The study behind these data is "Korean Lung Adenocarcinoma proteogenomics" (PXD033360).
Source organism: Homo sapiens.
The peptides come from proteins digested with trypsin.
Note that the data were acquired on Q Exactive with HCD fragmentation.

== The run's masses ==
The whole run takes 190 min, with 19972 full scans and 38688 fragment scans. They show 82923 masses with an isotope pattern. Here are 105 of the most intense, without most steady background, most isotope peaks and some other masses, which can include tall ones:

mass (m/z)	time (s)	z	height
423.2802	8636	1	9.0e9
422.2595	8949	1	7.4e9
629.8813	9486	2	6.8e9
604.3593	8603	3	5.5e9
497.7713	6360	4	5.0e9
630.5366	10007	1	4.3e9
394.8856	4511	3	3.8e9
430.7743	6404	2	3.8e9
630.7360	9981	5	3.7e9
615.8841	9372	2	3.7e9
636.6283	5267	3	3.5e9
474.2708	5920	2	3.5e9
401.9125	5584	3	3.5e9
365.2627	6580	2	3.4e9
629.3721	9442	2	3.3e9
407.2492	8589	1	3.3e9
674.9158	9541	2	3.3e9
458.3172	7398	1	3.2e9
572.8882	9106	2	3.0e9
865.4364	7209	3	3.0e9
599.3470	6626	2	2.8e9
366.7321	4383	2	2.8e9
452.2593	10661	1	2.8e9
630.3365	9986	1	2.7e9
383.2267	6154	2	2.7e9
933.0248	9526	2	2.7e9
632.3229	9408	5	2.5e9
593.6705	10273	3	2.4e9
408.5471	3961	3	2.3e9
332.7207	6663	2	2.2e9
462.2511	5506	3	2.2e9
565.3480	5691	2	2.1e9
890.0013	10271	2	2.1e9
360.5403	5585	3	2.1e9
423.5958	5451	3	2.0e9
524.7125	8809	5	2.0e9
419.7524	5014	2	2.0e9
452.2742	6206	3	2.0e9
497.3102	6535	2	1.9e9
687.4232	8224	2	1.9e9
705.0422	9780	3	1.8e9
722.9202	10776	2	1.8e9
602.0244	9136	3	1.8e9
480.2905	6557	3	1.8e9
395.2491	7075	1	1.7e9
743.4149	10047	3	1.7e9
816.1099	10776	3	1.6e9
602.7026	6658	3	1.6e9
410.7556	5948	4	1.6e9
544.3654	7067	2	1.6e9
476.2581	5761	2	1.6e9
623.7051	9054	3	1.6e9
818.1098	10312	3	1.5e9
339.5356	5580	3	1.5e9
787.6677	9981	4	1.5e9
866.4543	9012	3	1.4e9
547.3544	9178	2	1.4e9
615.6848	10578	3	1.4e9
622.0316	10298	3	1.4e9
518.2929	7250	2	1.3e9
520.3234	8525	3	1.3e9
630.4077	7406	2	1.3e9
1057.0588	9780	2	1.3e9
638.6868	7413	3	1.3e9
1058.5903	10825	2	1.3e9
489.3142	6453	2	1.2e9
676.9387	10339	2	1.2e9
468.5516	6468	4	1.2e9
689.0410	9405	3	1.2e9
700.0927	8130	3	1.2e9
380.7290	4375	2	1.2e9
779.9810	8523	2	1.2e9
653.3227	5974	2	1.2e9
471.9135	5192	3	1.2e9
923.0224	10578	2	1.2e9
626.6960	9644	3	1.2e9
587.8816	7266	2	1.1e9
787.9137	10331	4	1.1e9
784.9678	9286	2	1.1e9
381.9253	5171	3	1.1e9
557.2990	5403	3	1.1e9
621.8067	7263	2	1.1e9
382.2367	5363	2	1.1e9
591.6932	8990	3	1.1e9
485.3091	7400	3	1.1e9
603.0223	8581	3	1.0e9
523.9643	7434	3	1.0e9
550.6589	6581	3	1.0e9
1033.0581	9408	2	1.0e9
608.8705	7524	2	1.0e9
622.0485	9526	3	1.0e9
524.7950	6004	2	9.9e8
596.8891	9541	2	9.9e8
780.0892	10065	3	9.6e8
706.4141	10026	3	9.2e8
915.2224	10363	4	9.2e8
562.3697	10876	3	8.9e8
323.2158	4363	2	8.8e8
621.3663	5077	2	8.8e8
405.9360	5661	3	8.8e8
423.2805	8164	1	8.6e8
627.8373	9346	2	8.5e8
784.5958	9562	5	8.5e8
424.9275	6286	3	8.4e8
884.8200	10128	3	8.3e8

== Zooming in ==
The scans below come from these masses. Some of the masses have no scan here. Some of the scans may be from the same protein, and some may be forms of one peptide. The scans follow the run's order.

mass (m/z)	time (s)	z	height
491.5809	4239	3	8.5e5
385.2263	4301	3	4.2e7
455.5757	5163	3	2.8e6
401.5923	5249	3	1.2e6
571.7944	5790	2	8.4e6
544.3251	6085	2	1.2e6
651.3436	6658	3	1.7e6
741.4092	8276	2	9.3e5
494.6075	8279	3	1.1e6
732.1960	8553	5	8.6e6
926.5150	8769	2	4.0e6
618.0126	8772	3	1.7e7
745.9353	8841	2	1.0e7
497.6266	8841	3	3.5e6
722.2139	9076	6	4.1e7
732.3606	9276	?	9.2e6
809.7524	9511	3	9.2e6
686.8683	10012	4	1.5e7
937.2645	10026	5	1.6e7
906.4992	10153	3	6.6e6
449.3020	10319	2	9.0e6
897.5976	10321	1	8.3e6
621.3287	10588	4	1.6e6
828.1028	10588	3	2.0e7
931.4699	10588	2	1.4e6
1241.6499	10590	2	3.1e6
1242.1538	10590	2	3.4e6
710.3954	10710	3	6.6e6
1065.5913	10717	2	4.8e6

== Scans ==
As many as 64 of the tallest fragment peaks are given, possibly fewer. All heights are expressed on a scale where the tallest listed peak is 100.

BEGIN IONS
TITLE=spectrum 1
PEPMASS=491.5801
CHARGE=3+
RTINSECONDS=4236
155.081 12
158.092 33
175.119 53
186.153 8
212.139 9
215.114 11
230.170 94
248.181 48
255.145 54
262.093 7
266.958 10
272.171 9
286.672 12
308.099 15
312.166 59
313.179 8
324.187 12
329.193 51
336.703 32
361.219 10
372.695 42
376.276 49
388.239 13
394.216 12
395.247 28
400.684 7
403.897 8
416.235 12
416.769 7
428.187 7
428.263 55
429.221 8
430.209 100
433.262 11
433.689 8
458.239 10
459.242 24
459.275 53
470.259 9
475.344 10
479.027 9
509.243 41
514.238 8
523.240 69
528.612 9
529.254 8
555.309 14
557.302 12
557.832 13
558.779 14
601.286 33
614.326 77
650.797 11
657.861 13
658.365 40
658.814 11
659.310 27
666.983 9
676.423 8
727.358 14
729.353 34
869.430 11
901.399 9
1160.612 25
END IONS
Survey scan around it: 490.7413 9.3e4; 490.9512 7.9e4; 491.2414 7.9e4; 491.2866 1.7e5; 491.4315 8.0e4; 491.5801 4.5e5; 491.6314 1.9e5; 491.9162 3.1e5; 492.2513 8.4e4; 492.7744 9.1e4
Interpreted peaks: 155.08 = internal-GP, 158.09 = y1-NH3, 175.12 = y1, 230.17 = tag ion, 255.15 = y2-NH3, 272.17 = y2, 286.67 = b3^2, 312.17 = y3-NH3, 329.19 = y3, 372.70 = b5^2, 388.24 = a2, 416.24 = b2, 428.26 = y4, 430.21 = b6^2, 514.24 = b8-H2O^2, 523.24 = b8^2, 529.25 = y10^2, 555.31 = b3-NH3, 557.30 = y5, 601.29 = b10^2, 614.33 = y6, 727.36 = b5-NH3, 729.35 = y7, 901.40 = y9
Potential peptides:
  [TMT6plex]-GERGDDGEVGPR (very high, 99%)
From: Collagen alpha-1(V) chain (COL5A1, P20908)

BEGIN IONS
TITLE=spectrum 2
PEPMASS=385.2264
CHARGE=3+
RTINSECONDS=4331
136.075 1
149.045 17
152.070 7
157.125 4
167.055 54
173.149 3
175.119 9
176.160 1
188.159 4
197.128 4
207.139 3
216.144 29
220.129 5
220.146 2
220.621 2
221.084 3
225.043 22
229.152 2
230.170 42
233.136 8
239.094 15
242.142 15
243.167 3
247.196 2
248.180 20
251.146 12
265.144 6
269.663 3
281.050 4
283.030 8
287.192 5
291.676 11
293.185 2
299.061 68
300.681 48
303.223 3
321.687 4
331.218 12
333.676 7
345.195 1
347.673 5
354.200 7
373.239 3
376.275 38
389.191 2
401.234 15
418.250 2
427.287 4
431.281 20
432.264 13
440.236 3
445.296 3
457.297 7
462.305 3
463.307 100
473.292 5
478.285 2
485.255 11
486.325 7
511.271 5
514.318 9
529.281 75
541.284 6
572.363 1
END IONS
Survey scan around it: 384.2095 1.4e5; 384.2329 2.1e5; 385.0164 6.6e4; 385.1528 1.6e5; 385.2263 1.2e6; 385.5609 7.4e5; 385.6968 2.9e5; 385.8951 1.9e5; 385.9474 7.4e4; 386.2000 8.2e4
Interpreted peaks: 175.12 = y1, 220.62 = y3^2, 230.17 = tag ion, 287.19 = b1, 373.24 = a2, 401.23 = b2, 440.24 = y3, 486.33 = a3, 514.32 = b3, 541.28 = y4
Potential peptides:
  [TMT6plex]-GNLVTHQR (very low, 35%)
From: Zinc finger protein 32 (ZNF32, P17041), if the peptide is right

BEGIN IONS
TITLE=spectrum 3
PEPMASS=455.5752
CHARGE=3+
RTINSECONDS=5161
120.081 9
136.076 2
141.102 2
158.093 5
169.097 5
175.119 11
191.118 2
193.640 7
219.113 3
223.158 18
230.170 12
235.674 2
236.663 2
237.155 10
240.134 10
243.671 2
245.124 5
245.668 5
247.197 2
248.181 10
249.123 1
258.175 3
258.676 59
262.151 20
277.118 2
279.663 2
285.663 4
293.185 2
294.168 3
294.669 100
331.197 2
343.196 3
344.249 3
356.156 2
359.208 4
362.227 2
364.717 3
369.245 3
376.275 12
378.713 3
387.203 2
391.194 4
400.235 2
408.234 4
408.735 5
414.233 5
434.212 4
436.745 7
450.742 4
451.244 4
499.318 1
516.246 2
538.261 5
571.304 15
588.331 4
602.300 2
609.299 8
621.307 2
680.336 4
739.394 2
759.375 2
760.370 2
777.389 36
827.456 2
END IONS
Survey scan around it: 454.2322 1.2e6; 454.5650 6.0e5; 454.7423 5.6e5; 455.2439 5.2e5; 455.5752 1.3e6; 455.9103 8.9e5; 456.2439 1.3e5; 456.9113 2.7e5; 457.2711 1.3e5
Interpreted peaks: 120.08 = immonium F, 141.10 = internal-PA-CO, 158.09 = y1-NH3, 169.10 = internal-PA, 175.12 = y1, 191.12 = internal-AF-CO, 193.64 = b1^2, 219.11 = internal-AF, 230.17 = tag ion, 237.16 = b2^2, 240.13 = internal-PAA, 245.12 = y2-NH3, 249.12 = internal-FE-CO, 262.15 = y2, 277.12 = internal-FE, 285.66 = b3-H2O^2, 294.67 = b3^2, 343.20 = b4^2, 378.71 = b5^2, 387.20 = internal-PAAF, 391.19 = y3, 414.23 = b6^2, 516.25 = internal-PAAFE, 538.26 = y4, 571.30 = b3-NH3, 588.33 = b3, 609.30 = y5, 680.34 = y6, 739.39 = b5-NH3, 759.38 = y7-H2O, 777.39 = y7, 827.46 = b6
Potential peptides:
  [TMT6plex]-RSDPAAFESR (very high, 99%)
From: ATP synthase mitochondrial F1 complex assembly factor 1 (ATPAF1, Q5TC12)

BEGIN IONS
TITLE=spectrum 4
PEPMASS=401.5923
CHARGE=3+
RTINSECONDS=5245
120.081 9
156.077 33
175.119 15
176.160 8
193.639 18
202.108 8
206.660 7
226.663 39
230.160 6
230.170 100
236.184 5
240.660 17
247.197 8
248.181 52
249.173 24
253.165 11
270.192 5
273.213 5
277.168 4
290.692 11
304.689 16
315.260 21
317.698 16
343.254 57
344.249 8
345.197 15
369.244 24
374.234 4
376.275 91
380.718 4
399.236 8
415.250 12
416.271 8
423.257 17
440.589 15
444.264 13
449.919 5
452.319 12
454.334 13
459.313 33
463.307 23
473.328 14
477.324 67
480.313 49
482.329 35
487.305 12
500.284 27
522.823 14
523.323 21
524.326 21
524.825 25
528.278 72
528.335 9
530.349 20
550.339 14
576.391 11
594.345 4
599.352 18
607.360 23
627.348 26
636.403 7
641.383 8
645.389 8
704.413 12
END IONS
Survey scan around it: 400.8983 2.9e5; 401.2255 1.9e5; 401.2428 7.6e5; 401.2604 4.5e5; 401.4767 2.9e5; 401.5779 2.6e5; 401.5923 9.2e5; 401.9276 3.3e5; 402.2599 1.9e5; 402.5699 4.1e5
Interpreted peaks: 193.64 = b1^2, 230.17 = tag ion, 376.28 = y1, 463.31 = y2, 482.33 = b2-NH3, 550.34 = y3, 607.36 = y4, 636.40 = b4-NH3, 704.41 = y5
Potential peptides:
  [TMT6plex]-RLPGSSK[TMT6plex] (high, 95%)
From: Zinc finger protein 512B (ZNF512B, Q96KM6)

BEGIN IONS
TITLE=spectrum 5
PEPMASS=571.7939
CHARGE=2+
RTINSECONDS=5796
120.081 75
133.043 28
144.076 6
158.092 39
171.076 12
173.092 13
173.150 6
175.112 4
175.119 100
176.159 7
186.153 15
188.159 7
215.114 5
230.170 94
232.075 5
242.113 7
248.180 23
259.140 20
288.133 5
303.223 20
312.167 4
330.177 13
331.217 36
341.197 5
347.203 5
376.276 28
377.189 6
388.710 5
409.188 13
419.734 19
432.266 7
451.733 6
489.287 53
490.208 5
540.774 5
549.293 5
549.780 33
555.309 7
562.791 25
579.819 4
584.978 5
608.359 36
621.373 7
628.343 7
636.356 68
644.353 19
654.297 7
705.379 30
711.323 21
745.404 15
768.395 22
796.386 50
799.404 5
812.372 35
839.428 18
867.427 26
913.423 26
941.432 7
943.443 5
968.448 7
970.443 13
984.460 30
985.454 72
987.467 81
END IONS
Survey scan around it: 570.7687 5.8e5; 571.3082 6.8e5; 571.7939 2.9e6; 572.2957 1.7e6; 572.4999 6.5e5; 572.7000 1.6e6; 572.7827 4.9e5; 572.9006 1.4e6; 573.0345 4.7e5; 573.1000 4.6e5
Interpreted peaks: 120.08 = immonium F, 133.04 = immonium C(cam), 158.09 = y1-NH3, 173.09 = internal-AT, 175.12 = y1, 230.17 = tag ion, 232.08 = internal-C[Carbamidomethyl]A, 259.14 = y2-NH3, 303.22 = a1, 330.18 = y3-NH3, 331.22 = b1, 347.20 = y3, 432.27 = b2, 489.29 = b3, 490.21 = y4-NH3, 562.79 = parent-H2O^2, 608.36 = a4, 636.36 = b4, 654.30 = y5, 711.32 = y6, 768.40 = a5, 796.39 = b5, 812.37 = y7, 839.43 = a6, 867.43 = b6
Potential peptides:
  [TMT6plex]-TTGFC[Carbamidomethyl]ATR (very high, 99%)
From: Collagen alpha-1(V) chain (COL5A1, P20908)

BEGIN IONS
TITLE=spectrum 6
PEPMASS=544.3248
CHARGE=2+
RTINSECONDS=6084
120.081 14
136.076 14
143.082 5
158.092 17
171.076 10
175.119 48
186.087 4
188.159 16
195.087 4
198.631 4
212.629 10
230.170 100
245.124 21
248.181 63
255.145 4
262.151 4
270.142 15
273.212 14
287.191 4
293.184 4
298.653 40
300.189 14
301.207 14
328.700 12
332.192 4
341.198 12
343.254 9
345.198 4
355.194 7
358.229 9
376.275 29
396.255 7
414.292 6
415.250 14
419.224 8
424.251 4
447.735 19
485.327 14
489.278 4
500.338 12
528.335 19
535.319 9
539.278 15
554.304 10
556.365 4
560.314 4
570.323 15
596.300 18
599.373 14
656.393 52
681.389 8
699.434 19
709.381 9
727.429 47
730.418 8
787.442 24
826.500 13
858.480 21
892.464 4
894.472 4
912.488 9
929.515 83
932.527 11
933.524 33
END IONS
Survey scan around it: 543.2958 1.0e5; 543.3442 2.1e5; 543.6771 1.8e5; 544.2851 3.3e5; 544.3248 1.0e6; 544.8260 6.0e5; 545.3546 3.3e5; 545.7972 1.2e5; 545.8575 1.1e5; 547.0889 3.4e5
Interpreted peaks: 158.09 = y1-NH3, 175.12 = y1, 230.17 = tag ion, 245.12 = y2-NH3, 262.15 = y2, 273.21 = a1, 301.21 = b1, 358.23 = b2, 415.25 = b3, 489.28 = y5, 500.34 = a4, 528.34 = b4, 535.32 = parent-H2O^2, 560.31 = y6, 599.37 = b5, 656.39 = b6, 699.43 = a7, 727.43 = b7, 730.42 = y8, 787.44 = y9, 826.50 = b8
Potential peptides:
  [TMT6plex]-AGGIAGAVSR (very high, 99%)
From: Mitochondrial adenyl nucleotide antiporter SLC25A24 (SLC25A24, Q6NUK1)

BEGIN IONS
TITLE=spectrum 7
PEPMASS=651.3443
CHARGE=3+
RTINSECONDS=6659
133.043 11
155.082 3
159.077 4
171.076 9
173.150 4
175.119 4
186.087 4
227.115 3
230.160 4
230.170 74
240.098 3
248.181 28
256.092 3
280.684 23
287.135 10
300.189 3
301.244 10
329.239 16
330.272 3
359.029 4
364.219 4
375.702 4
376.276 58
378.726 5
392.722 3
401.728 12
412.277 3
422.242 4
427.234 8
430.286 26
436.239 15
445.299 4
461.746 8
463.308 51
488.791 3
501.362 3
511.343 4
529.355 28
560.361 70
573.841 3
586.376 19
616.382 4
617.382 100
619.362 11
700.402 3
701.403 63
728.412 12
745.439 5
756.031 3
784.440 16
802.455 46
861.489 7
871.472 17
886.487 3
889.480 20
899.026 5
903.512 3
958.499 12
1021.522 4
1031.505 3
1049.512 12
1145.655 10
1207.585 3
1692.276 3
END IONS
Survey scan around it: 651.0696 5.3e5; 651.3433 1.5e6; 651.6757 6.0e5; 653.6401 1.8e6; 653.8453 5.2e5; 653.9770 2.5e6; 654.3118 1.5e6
Interpreted peaks: 133.04 = immonium C(cam), 155.08 = internal-GP, 159.08 = internal-TG, 186.09 = internal-GQ, 230.17 = tag ion, 280.68 = y3^2, 287.14 = internal-TGQ, 300.19 = y4-H2O^2, 301.24 = a1, 329.24 = b1, 364.22 = y5-H2O^2, 376.28 = y1, 412.28 = b2-H2O, 430.29 = b2, 445.30 = y2-H2O, 463.31 = y2, 501.36 = a3, 511.34 = b3-H2O, 529.36 = b3, 560.36 = y3, 586.38 = b4, 617.38 = y4, 701.40 = b5, 728.41 = y5-NH3, 745.44 = y5, 784.44 = b6-H2O, 802.46 = b6, 861.49 = a7, 871.47 = b7-H2O, 886.49 = y7-NH3, 889.48 = b7, 903.51 = y7, 1021.52 = a8, 1031.51 = b8-H2O, 1049.51 = b8, 1207.59 = b10
Potential peptides:
  [TMT6plex]-VTVGDTSC[Carbamidomethyl]TGQGPSK[TMT6plex] (high, 85%)
  [TMT6plex]-VTVGDTSC[Carbamidomethyl]GTQGPSK[TMT6plex] (very low, 15%)
These differ by one swap of neighbours.
From: RISC-loading complex subunit TARBP2 (TARBP2, Q15633)

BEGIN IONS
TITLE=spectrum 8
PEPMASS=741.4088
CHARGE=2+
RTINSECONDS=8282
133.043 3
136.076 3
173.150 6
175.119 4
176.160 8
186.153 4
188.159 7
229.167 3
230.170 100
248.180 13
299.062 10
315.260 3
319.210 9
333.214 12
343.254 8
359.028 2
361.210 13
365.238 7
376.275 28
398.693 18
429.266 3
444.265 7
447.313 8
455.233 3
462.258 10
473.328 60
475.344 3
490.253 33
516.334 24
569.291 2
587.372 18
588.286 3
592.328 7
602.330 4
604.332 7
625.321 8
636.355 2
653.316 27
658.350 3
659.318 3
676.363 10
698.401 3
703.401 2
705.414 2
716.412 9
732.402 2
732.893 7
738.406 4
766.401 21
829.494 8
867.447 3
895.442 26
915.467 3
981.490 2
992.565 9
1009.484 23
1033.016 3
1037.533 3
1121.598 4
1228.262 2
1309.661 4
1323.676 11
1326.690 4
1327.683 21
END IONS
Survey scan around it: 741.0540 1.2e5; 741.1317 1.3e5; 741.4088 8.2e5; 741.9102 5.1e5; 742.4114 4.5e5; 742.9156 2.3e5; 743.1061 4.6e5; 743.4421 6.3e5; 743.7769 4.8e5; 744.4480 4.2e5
Interpreted peaks: 136.08 = immonium Y, 230.17 = tag ion, 333.21 = a1, 361.21 = b1, 376.28 = y1, 462.26 = a2, 473.33 = y2, 490.25 = b2, 587.37 = y3, 625.32 = a3, 653.32 = b3, 698.40 = y4-H2O, 716.41 = y4, 732.40 = parent-H2O^2, 732.89 = parent-NH3^2, 738.41 = a4, 766.40 = b4, 829.49 = y5, 867.45 = a5, 895.44 = b5, 981.49 = a6, 992.57 = y6, 1009.48 = b6, 1121.60 = y7
Potential peptides:
  [TMT6plex]-MEYLENPK[TMT6plex] (very high, 99%)
From: Cytochrome c (CYCS, P99999)

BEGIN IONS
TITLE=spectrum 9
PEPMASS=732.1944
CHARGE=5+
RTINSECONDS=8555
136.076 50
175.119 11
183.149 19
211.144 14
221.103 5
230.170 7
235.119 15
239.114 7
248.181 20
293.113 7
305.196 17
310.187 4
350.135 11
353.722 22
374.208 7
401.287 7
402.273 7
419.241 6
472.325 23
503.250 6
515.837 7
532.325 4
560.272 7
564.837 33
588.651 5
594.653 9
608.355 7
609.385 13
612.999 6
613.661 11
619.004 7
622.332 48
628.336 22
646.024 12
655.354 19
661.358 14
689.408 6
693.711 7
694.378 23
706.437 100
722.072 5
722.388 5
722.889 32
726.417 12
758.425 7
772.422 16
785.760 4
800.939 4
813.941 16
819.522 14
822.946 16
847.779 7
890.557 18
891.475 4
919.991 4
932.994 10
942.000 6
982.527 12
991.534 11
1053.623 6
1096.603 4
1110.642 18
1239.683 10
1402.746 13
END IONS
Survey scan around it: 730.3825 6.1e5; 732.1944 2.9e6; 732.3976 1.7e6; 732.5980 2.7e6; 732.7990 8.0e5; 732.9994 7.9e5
Interpreted peaks: none
Potential peptides: unidentified

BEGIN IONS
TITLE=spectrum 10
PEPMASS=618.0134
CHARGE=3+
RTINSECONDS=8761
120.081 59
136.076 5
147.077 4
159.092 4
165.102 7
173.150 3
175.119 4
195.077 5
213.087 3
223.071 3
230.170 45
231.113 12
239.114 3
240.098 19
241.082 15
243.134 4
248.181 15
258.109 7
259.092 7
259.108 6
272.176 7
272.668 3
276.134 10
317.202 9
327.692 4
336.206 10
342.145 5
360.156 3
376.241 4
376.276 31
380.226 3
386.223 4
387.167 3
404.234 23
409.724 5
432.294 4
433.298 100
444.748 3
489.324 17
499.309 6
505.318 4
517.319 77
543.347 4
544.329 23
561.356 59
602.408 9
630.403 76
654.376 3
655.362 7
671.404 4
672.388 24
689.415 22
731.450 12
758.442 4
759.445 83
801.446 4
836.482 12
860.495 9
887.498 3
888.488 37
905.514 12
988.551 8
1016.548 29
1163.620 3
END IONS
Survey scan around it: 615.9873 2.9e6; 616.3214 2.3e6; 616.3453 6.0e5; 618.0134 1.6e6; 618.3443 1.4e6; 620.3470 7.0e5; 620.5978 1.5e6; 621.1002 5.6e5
Interpreted peaks: 120.08 = immonium F, 230.17 = tag ion, 240.10 = internal-EQ-H2O, 241.08 = internal-EE-H2O, 243.13 = internal-LE, 258.11 = internal-EQ, 259.09 = internal-EE, 272.67 = y3-NH3^2, 276.13 = internal-QF, 317.20 = b1, 376.24 = a2, 376.28 = y1, 386.22 = b2-H2O, 404.23 = b2, 433.30 = y2, 489.32 = a3, 499.31 = b3-H2O, 517.32 = b3, 543.35 = y3-H2O, 544.33 = y3-NH3, 561.36 = y3, 602.41 = a4, 630.40 = b4, 671.40 = y4-H2O, 672.39 = y4-NH3, 689.42 = y4, 731.45 = a5, 759.45 = b5, 836.48 = y5, 860.50 = a6, 888.49 = b6, 988.55 = a7, 1016.55 = b7, 1163.62 = b8
Potential peptides:
  [TMT6plex]-SSLLEEQFQQGK[TMT6plex] (very high, 99%)
From: Small ribosomal subunit protein eS8 (RPS8, P62241)

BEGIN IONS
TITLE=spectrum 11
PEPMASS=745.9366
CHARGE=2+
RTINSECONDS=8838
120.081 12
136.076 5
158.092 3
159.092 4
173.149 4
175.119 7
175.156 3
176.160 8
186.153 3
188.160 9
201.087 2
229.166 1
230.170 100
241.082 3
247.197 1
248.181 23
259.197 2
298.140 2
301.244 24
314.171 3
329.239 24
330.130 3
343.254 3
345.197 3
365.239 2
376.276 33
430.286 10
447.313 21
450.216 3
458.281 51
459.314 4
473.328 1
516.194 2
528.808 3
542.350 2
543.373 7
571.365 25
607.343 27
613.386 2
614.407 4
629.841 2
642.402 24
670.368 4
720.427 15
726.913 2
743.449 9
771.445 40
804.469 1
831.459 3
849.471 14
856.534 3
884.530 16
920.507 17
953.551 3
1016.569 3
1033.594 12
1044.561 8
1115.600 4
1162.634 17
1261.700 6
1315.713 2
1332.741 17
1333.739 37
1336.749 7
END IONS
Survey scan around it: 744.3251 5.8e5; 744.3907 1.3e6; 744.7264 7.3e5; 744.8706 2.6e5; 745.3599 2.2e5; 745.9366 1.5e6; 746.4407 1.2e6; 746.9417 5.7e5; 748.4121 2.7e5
Interpreted peaks: 201.09 = internal-AE, 230.17 = tag ion, 301.24 = a1, 314.17 = internal-ELA, 329.24 = b1, 376.28 = y1, 430.29 = a2, 447.31 = y2, 458.28 = b2, 543.37 = a3, 571.37 = b3, 607.34 = y3, 614.41 = a4, 642.40 = b4, 720.43 = y4, 743.45 = a5, 771.45 = b5, 831.46 = y5-H2O, 849.47 = y5, 856.53 = a6, 884.53 = b6, 920.51 = y6, 1016.57 = y7-NH3, 1033.59 = y7, 1044.56 = b7, 1115.60 = b8, 1162.63 = y8
Potential peptides:
  [TMT6plex]-VELAEIC[Carbamidomethyl]AK[TMT6plex] (very high, 99%)
From: N-acetylgalactosamine kinase (GALK2, Q01415)

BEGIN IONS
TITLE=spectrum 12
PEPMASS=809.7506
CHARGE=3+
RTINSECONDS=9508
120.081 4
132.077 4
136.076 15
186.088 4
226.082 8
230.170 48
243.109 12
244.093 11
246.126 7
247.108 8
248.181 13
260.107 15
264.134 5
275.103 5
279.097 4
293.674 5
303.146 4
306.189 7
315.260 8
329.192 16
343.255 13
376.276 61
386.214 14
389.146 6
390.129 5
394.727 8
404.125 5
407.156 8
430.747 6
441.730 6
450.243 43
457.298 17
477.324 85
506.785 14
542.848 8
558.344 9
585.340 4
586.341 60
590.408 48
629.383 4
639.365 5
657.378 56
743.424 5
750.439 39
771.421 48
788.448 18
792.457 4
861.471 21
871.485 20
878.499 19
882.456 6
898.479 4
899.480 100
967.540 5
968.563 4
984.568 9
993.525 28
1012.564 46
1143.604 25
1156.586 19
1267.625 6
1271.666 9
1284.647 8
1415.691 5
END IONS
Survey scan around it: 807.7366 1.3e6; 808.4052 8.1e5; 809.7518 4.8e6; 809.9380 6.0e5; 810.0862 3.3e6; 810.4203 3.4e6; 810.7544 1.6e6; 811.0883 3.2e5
Interpreted peaks: 136.08 = immonium Y, 186.09 = internal-AN, 226.08 = internal-NE-H2O, 230.17 = tag ion, 243.11 = internal-NQ, 244.09 = internal-NE, 260.11 = internal-MQ, 279.10 = internal-YD, 315.26 = a1, 343.26 = b1, 376.28 = y1, 404.13 = internal-DQC[Carbamidomethyl], 407.16 = internal-QYD, 430.75 = y5-H2O^2, 457.30 = b2, 477.32 = y2, 558.34 = a3, 586.34 = b3, 590.41 = y3, 629.38 = a4, 639.37 = b4-H2O, 657.38 = b4, 743.42 = a5, 750.44 = y4, 771.42 = b5, 861.47 = y5-NH3, 871.49 = a6, 878.50 = y5, 882.46 = b6-NH3, 899.48 = b6, 984.57 = a7, 993.53 = y6, 1012.56 = b7, 1143.60 = b8, 1156.59 = y7, 1267.63 = y8-NH3, 1271.67 = b9, 1284.65 = y8, 1415.69 = y9
Potential peptides:
  [TMT6plex]-INEANQLMQYDQC[Carbamidomethyl]LTK[TMT6plex] (very high, 99%)
From: N-acetylgalactosaminyltransferase 7 (GALNT7, Q86SF2)

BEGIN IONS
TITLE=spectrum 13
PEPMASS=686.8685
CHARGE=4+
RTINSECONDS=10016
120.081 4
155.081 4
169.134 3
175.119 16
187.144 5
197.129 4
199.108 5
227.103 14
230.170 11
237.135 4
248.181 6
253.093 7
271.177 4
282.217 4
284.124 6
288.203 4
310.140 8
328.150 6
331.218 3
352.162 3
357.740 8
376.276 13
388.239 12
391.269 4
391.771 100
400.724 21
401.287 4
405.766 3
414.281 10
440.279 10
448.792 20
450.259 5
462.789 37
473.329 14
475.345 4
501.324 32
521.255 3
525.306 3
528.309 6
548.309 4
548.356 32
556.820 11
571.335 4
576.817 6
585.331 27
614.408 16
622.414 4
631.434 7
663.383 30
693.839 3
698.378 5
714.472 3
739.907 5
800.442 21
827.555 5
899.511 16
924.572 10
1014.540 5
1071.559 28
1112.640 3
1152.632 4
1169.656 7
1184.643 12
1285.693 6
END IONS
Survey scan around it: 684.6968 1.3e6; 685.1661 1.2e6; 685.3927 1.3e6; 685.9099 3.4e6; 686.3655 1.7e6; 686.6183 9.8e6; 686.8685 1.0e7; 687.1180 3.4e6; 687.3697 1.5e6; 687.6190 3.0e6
Interpreted peaks: 120.08 = immonium F, 155.08 = internal-GP, 175.12 = y1, 199.11 = internal-PE-CO, 227.10 = internal-PE, 230.17 = tag ion, 237.14 = internal-VH, 253.09 = internal-HD, 271.18 = y2-NH3, 284.12 = internal-GPE, 288.20 = y2, 310.14 = internal-PET-H2O, 328.15 = internal-PET, 331.22 = b1, 352.16 = internal-DVH, 388.24 = b2, 400.72 = y6^2, 401.29 = y3, 450.26 = y7^2, 473.33 = a3, 501.32 = b3, 548.36 = y4, 614.41 = b4, 663.38 = y5, 800.44 = y6, 899.51 = y7, 924.57 = b7-CH4SO, 1014.54 = y8, 1071.56 = y9, 1112.64 = b9-CH4SO, 1169.66 = b10-CH4SO, 1184.64 = y10, 1285.69 = y11
Potential peptides:
  [TMT6plex]-TGILM[Oxidation]LNMGGPETLGDVHDFLLR (low, 55%)
  [TMT6plex]-TGILMLNM[Oxidation]GGPETLGDVHDFLLR (very low, 35%)
The doubt is over which residue is modified.
From: Ferrochelatase, mitochondrial (FECH, P22830)

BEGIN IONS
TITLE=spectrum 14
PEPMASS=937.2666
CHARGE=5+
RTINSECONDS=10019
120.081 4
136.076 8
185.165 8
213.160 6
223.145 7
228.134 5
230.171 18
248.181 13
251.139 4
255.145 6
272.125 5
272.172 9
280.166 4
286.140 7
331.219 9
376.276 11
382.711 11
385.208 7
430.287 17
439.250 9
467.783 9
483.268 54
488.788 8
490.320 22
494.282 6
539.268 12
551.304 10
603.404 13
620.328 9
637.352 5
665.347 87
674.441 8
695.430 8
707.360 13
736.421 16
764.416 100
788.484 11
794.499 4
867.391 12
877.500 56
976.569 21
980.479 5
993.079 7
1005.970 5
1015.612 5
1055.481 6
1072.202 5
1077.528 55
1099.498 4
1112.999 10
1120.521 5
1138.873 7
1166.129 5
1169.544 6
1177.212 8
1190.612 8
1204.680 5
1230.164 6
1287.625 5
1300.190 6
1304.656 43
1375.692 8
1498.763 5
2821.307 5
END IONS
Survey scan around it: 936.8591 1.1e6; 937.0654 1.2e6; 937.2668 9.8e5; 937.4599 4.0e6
Interpreted peaks: 120.08 = immonium F, 136.08 = immonium Y, 185.17 = internal-VL-CO, 213.16 = internal-VL, 228.13 = internal-NL, 230.17 = tag ion, 255.15 = y2-NH3, 272.13 = internal-DGV, 272.17 = y2, 286.14 = internal-LDG, 331.22 = b1, 385.21 = internal-VLDG, 483.27 = y4, 494.28 = b2, 539.27 = y9^2, 551.30 = b3, 620.33 = y5, 637.35 = a4, 665.35 = b4, 707.36 = y6, 736.42 = a5, 764.42 = b5, 867.39 = y7, 877.50 = b6, 976.57 = b7, 980.48 = y8, 1077.53 = y9, 1190.61 = y10, 1204.68 = b9, 1287.63 = y11-NH3, 1304.66 = y11, 1375.69 = y12
Potential peptides:
  [TMT6plex]-TYGNVLVLDGVIQC[Carbamidomethyl]TERDEFSYQEM[Oxidation]IANLPLC[Carbamidomethyl]SHPNPR isolated at M+1 (high, 85%)
From: Spermidine synthase (SRM, P19623)

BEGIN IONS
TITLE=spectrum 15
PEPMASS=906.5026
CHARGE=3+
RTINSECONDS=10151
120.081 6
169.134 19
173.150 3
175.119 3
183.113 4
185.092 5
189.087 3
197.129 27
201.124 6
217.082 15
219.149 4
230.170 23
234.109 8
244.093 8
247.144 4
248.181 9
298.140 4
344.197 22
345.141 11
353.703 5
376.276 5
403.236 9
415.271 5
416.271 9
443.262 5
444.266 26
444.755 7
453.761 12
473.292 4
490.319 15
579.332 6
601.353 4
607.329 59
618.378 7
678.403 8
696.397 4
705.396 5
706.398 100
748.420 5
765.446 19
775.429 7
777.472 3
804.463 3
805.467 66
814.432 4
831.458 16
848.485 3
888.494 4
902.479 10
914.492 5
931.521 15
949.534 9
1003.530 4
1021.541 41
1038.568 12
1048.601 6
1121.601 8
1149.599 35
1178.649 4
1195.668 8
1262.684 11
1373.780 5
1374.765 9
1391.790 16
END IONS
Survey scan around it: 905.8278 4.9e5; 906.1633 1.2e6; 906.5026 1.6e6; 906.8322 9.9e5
Interpreted peaks: 120.08 = immonium F, 169.13 = internal-PV-CO, 183.11 = internal-VT-H2O, 189.09 = internal-TD-CO, 197.13 = internal-PV, 201.12 = internal-VT, 217.08 = internal-TD, 219.15 = internal-VF-CO, 230.17 = tag ion, 244.09 = internal-DQ, 247.14 = internal-VF, 344.20 = internal-PVF, 345.14 = internal-TDQ, 416.27 = a2, 443.26 = internal-PVFV, 444.27 = b2, 473.29 = y2-NH3, 490.32 = y2, 579.33 = a3, 601.35 = y3-NH3, 607.33 = b3, 618.38 = y3, 678.40 = a4, 706.40 = b4, 748.42 = y4-NH3, 765.45 = y4, 777.47 = a5, 805.47 = b5, 848.49 = y5-CH4SO, 949.53 = y6-CH4SO, 1003.53 = b7-H2O, 1021.54 = b7, 1048.60 = y7-CH4SO, 1121.60 = a8, 1149.60 = b8, 1195.67 = y8-CH4SO, 1262.68 = b9, 1391.79 = y10-CH4SO
Potential peptides:
  [TMT6plex]-DVYVVTDQIPVFVTM[Oxidation]FQK[TMT6plex]N (moderate, 80%)
  [TMT6plex]-DVYVVTDQIP[Oxidation]VFVTMFQK[TMT6plex]N (very low, 10%)
The doubt is over which residue is modified.
From: Transmembrane glycoprotein NMB (GPNMB, Q14956)

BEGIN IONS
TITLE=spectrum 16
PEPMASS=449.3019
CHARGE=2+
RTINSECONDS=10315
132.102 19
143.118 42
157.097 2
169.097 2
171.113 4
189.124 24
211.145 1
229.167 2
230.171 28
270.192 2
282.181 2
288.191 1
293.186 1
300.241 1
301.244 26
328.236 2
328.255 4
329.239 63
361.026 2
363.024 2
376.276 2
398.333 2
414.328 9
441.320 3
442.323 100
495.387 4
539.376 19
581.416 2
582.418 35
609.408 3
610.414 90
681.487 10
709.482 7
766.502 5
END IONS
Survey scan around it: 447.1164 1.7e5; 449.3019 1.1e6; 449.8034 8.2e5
Interpreted peaks: 132.10 = y1, 157.10 = internal-VG, 169.10 = internal-PA, 171.11 = y2-H2O, 189.12 = y2, 211.15 = internal-LP, 230.17 = tag ion, 282.18 = internal-LPA, 288.19 = y3, 301.24 = a1, 329.24 = b1, 414.33 = a2, 442.32 = b2, 539.38 = b3, 582.42 = a4, 610.41 = b4, 681.49 = a5, 709.48 = b5, 766.50 = b6
Potential peptides:
  [TMT6plex]-VLPAVGI (very high, 99%)
From: Mitochondrial adenyl nucleotide antiporter SLC25A24 (SLC25A24, Q6NUK1)

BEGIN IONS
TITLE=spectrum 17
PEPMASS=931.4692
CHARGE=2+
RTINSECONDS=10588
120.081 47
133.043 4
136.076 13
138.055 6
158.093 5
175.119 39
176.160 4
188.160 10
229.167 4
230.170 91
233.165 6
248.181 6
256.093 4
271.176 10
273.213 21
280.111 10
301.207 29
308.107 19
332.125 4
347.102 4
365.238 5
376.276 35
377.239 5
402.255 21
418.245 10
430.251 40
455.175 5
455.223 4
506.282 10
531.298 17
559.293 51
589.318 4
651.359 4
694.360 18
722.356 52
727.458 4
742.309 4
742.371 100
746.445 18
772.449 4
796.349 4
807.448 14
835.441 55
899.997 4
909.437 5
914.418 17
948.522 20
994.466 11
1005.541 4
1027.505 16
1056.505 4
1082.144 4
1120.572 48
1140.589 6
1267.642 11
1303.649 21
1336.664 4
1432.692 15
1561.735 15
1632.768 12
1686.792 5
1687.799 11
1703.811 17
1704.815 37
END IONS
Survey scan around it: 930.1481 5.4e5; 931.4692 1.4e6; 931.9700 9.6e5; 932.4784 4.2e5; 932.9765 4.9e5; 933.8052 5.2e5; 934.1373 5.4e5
Interpreted peaks: 120.08 = immonium F, 133.04 = immonium C(cam), 136.08 = immonium Y, 158.09 = y1-NH3, 175.12 = y1, 230.17 = tag ion, 271.18 = y2-NH3, 273.21 = a1, 280.11 = internal-FC[Carbamidomethyl]-CO, 301.21 = b1, 308.11 = internal-FC[Carbamidomethyl], 402.26 = a2, 418.25 = y3-NH3, 430.25 = b2, 455.18 = internal-FC[Carbamidomethyl]F, 531.30 = a3, 559.29 = b3, 694.36 = a4, 722.36 = b4, 742.37 = y5, 807.45 = a5, 835.44 = b5, 914.42 = y7, 948.52 = b6, 1005.54 = b7, 1027.51 = y8, 1120.57 = b8, 1140.59 = y9, 1267.64 = b9, 1303.65 = y10, 1432.69 = y11, 1561.74 = y12
Potential peptides:
  [TMT6plex]-AEEYILGDFC[Carbamidomethyl]FLR (very high, 99%)
From: Protocadherin Fat 1 (FAT1, Q14517)

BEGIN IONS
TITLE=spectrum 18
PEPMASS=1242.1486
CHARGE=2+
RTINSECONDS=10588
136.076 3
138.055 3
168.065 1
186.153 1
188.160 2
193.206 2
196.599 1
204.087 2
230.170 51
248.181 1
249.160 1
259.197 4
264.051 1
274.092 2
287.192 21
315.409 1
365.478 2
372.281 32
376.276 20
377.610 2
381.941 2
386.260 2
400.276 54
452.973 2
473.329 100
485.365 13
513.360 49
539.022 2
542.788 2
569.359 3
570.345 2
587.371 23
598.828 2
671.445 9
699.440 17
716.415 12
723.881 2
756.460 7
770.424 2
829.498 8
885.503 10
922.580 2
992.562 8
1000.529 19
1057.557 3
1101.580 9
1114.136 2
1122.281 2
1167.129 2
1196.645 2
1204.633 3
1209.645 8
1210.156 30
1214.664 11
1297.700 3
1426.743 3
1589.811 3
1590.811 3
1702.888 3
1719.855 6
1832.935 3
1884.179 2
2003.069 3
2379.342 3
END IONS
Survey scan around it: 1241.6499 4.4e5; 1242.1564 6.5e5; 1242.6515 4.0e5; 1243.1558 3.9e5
Interpreted peaks: 136.08 = immonium Y, 230.17 = tag ion, 259.20 = a1, 287.19 = b1, 372.28 = a2, 376.28 = y1, 400.28 = b2, 473.33 = y2, 485.37 = a3, 513.36 = b3, 569.36 = y3-H2O, 570.35 = y3-NH3, 587.37 = y3, 671.45 = a4, 699.44 = b4, 716.42 = y4, 756.46 = b5, 829.50 = y5, 885.50 = b6, 992.56 = y6, 1000.53 = b7, 1101.58 = b8, 1196.65 = b9-H2O, 1204.63 = y8-CH4SO, 1209.65 = parent-CH4SO^2, 1210.16 = parent-CH4SO^2+i, 1214.66 = b9, 1297.70 = b10-CH4SO, 1426.74 = b11-CH4SO, 1589.81 = b12-CH4SO, 1590.81 = b12-CH4SO+i, 1702.89 = b13-CH4SO, 1719.86 = y13-CH4SO
Potential peptides:
  [TMT6plex]-GIIWGEDTLM[Oxidation]EYLENPK[TMT6plex] isolated at M+1 (very high, 99%)
From: Cytochrome c (CYCS, P99999)

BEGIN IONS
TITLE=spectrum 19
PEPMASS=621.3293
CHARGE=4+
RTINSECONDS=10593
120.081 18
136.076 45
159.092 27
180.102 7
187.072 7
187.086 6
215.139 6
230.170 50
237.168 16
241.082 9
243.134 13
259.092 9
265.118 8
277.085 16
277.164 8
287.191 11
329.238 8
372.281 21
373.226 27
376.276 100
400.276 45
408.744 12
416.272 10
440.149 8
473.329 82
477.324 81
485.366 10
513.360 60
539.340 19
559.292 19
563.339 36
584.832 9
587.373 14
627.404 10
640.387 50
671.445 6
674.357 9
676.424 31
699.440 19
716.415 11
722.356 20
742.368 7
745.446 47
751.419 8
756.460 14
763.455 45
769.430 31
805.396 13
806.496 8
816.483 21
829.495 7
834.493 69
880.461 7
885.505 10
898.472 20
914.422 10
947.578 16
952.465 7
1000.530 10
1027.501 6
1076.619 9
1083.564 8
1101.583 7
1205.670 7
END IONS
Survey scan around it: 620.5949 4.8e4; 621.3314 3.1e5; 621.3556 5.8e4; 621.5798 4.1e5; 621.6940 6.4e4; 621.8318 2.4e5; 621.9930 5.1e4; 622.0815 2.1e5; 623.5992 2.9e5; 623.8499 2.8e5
Against scan 8, this peptide measures about 1000.49 Da heavier. Shared peaks include that scan's y1, y2, y3, y4 and y5.
Interpreted peaks: 136.08 = immonium Y, 159.09 = immonium W, 230.17 = tag ion, 237.17 = y2^2, 287.19 = b1, 372.28 = a2, 376.28 = y1, 400.28 = b2, 440.15 = internal-M[Oxidation]EY, 473.33 = y2, 485.37 = a3, 513.36 = b3, 587.37 = y3, 671.45 = a4, 699.44 = b4, 716.42 = y4, 756.46 = b5, 829.50 = y5, 885.51 = b6, 1000.53 = b7, 1083.56 = b8-H2O, 1101.58 = b8
Potential peptides:
  [TMT6plex]-GIIWGEDTLM[Oxidation]EYLENPK[TMT6plex] (very high, 99%)
From: Cytochrome c (CYCS, P99999)

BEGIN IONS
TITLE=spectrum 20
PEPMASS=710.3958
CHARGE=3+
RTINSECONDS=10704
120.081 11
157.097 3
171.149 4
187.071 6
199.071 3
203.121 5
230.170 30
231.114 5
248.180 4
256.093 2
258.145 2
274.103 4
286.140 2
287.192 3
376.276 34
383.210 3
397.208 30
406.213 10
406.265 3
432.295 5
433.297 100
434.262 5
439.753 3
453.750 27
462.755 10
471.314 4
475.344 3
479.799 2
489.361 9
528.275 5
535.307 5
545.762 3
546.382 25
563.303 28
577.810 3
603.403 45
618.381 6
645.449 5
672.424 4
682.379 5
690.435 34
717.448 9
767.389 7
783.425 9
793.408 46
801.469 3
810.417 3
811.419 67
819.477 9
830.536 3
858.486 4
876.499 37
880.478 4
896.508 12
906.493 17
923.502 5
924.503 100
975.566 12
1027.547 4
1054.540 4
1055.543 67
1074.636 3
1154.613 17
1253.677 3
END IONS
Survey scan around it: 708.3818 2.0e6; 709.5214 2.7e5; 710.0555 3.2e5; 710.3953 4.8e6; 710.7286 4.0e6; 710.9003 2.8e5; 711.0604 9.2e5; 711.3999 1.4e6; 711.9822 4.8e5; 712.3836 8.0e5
Interpreted peaks: 120.08 = immonium F, 157.10 = internal-VG, 187.07 = internal-GE, 230.17 = tag ion, 256.09 = internal-GES-H2O, 258.15 = internal-SGL, 274.10 = internal-GES, 286.14 = internal-VGE, 287.19 = b1, 376.28 = y1, 406.27 = a2, 433.30 = y2, 434.26 = b2, 535.31 = a3, 546.38 = y3, 563.30 = b3, 603.40 = y4, 672.42 = y5-H2O, 690.44 = y5, 783.43 = a5, 793.41 = b5-H2O, 801.47 = y6-H2O, 811.42 = b5, 819.48 = y6, 858.49 = y7-H2O, 876.50 = y7, 896.51 = a6, 906.49 = b6-H2O, 924.50 = b6, 975.57 = y8, 1027.55 = a7, 1055.54 = b7, 1074.64 = y9, 1154.61 = b8, 1253.68 = b9
Potential peptides:
  [TMT6plex]-GFEFTLMVVGESGLGK[TMT6plex] (very high, 99%)
From: Septin-2 (SEPTIN2, Q15019) (or a close relative)

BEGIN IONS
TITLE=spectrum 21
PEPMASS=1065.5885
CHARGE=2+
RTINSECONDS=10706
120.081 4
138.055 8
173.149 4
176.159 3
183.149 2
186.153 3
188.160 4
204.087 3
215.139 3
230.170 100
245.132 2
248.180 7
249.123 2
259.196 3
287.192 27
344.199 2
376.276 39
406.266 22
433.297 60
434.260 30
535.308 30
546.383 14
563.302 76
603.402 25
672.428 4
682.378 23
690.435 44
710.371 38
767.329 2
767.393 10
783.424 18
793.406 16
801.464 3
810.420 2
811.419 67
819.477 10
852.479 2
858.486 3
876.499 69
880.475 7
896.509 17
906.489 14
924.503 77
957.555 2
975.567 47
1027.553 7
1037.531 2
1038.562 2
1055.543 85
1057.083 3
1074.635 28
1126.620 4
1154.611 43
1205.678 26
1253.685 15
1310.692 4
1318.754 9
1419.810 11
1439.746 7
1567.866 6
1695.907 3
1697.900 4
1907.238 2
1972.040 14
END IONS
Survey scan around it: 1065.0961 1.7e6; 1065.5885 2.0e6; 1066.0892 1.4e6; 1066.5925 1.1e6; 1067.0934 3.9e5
Interpreted peaks: 120.08 = immonium F, 215.14 = internal-TL, 230.17 = tag ion, 245.13 = internal-LM, 249.12 = internal-FT, 259.20 = a1, 287.19 = b1, 344.20 = internal-LMV, 376.28 = y1, 406.27 = a2, 433.30 = y2, 434.26 = b2, 535.31 = a3, 546.38 = y3, 563.30 = b3, 603.40 = y4, 672.43 = y5-H2O, 682.38 = a4, 690.44 = y5, 710.37 = b4, 783.42 = a5, 793.41 = b5-H2O, 801.46 = y6-H2O, 811.42 = b5, 819.48 = y6, 858.49 = y7-H2O, 876.50 = y7, 896.51 = a6, 906.49 = b6-H2O, 924.50 = b6, 957.56 = y8-H2O, 975.57 = y8, 1027.55 = a7, 1037.53 = b7-H2O, 1055.54 = b7, 1074.64 = y9, 1126.62 = a8, 1154.61 = b8, 1205.68 = y10, 1253.69 = b9, 1310.69 = b10, 1318.75 = y11, 1419.81 = y12, 1439.75 = b11, 1695.91 = y14
Potential peptides:
  [TMT6plex]-GFEFTLMVVGESGLGK[TMT6plex] isolated at M+1 (very high, 99%)
From: Septin-2 (SEPTIN2, Q15019) (or a close relative)

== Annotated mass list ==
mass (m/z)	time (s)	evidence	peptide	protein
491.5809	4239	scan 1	[TMT6plex]-GERGDDGEVGPR	COL5A1
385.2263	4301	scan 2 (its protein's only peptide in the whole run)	[TMT6plex]-GNLVTHQR (only a guess)	ZNF32, if the peptide is right (rests on one peptide)
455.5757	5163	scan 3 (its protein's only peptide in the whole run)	[TMT6plex]-RSDPAAFESR	ATPAF1 (rests on one peptide)
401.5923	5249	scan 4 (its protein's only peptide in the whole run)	[TMT6plex]-RLPGSSK[TMT6plex]	ZNF512B (rests on one peptide)
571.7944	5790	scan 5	[TMT6plex]-TTGFC[Carbamidomethyl]ATR	COL5A1
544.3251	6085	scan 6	[TMT6plex]-AGGIAGAVSR	SLC25A24
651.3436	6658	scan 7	[TMT6plex]-VTVGDTSC[Carbamidomethyl]TGQGPSK[TMT6plex]	TARBP2
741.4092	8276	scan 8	[TMT6plex]-MEYLENPK[TMT6plex]	CYCS
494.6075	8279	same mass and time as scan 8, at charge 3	[TMT6plex]-MEYLENPK[TMT6plex]	CYCS
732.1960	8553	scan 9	no label	-
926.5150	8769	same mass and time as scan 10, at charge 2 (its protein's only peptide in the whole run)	[TMT6plex]-SSLLEEQFQQGK[TMT6plex]	RPS8 (rests on one peptide)
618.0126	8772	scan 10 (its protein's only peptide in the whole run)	[TMT6plex]-SSLLEEQFQQGK[TMT6plex]	RPS8 (rests on one peptide)
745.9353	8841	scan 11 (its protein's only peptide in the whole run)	[TMT6plex]-VELAEIC[Carbamidomethyl]AK[TMT6plex]	GALK2 (rests on one peptide)
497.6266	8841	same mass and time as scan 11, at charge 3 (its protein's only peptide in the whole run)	[TMT6plex]-VELAEIC[Carbamidomethyl]AK[TMT6plex]	GALK2 (rests on one peptide)
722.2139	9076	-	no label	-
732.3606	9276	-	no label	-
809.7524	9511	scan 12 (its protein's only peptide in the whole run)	[TMT6plex]-INEANQLMQYDQC[Carbamidomethyl]LTK[TMT6plex]	GALNT7 (rests on one peptide)
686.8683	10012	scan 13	[TMT6plex]-TGILM[Oxidation]LNMGGPETLGDVHDFLLR (site uncertain)	FECH
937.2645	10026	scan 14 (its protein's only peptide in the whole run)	[TMT6plex]-TYGNVLVLDGVIQC[Carbamidomethyl]TERDEFSYQEM[Oxidation]IANLPLC[Carbamidomethyl]SHPNPR isolated at M+1	SRM (rests on one peptide)
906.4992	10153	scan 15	[TMT6plex]-DVYVVTDQIPVFVTM[Oxidation]FQK[TMT6plex]N (site uncertain)	GPNMB
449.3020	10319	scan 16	[TMT6plex]-VLPAVGI	SLC25A24
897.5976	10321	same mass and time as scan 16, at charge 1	[TMT6plex]-VLPAVGI	SLC25A24
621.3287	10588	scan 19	[TMT6plex]-GIIWGEDTLM[Oxidation]EYLENPK[TMT6plex]	CYCS
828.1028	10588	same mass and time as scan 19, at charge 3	[TMT6plex]-GIIWGEDTLM[Oxidation]EYLENPK[TMT6plex]	CYCS
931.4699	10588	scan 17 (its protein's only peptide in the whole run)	[TMT6plex]-AEEYILGDFC[Carbamidomethyl]FLR	FAT1 (rests on one peptide)
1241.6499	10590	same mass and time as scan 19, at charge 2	[TMT6plex]-GIIWGEDTLM[Oxidation]EYLENPK[TMT6plex]	CYCS
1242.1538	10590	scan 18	[TMT6plex]-GIIWGEDTLM[Oxidation]EYLENPK[TMT6plex] isolated at M+1	CYCS
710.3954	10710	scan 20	[TMT6plex]-GFEFTLMVVGESGLGK[TMT6plex]	SEPTIN2 (or a close relative)
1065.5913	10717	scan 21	[TMT6plex]-GFEFTLMVVGESGLGK[TMT6plex] isolated at M+1	SEPTIN2 (or a close relative)

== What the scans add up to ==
- Scans 1 and 5: 2 peptides of Collagen alpha-1(V) chain (COL5A1, P20908). These scans cover residues 58-65 and 661-672 of its 1838 residues.
- Scans 6 and 16: 2 peptides of Mitochondrial adenyl nucleotide antiporter SLC25A24 (SLC25A24, Q6NUK1). These scans cover residues 200-209 and 454-460 of its 477 residues.
- Scans 8, 18 and 19: 2 peptides of Cytochrome c (CYCS, P99999). These scans cover residues 57-73 of its 105 residues.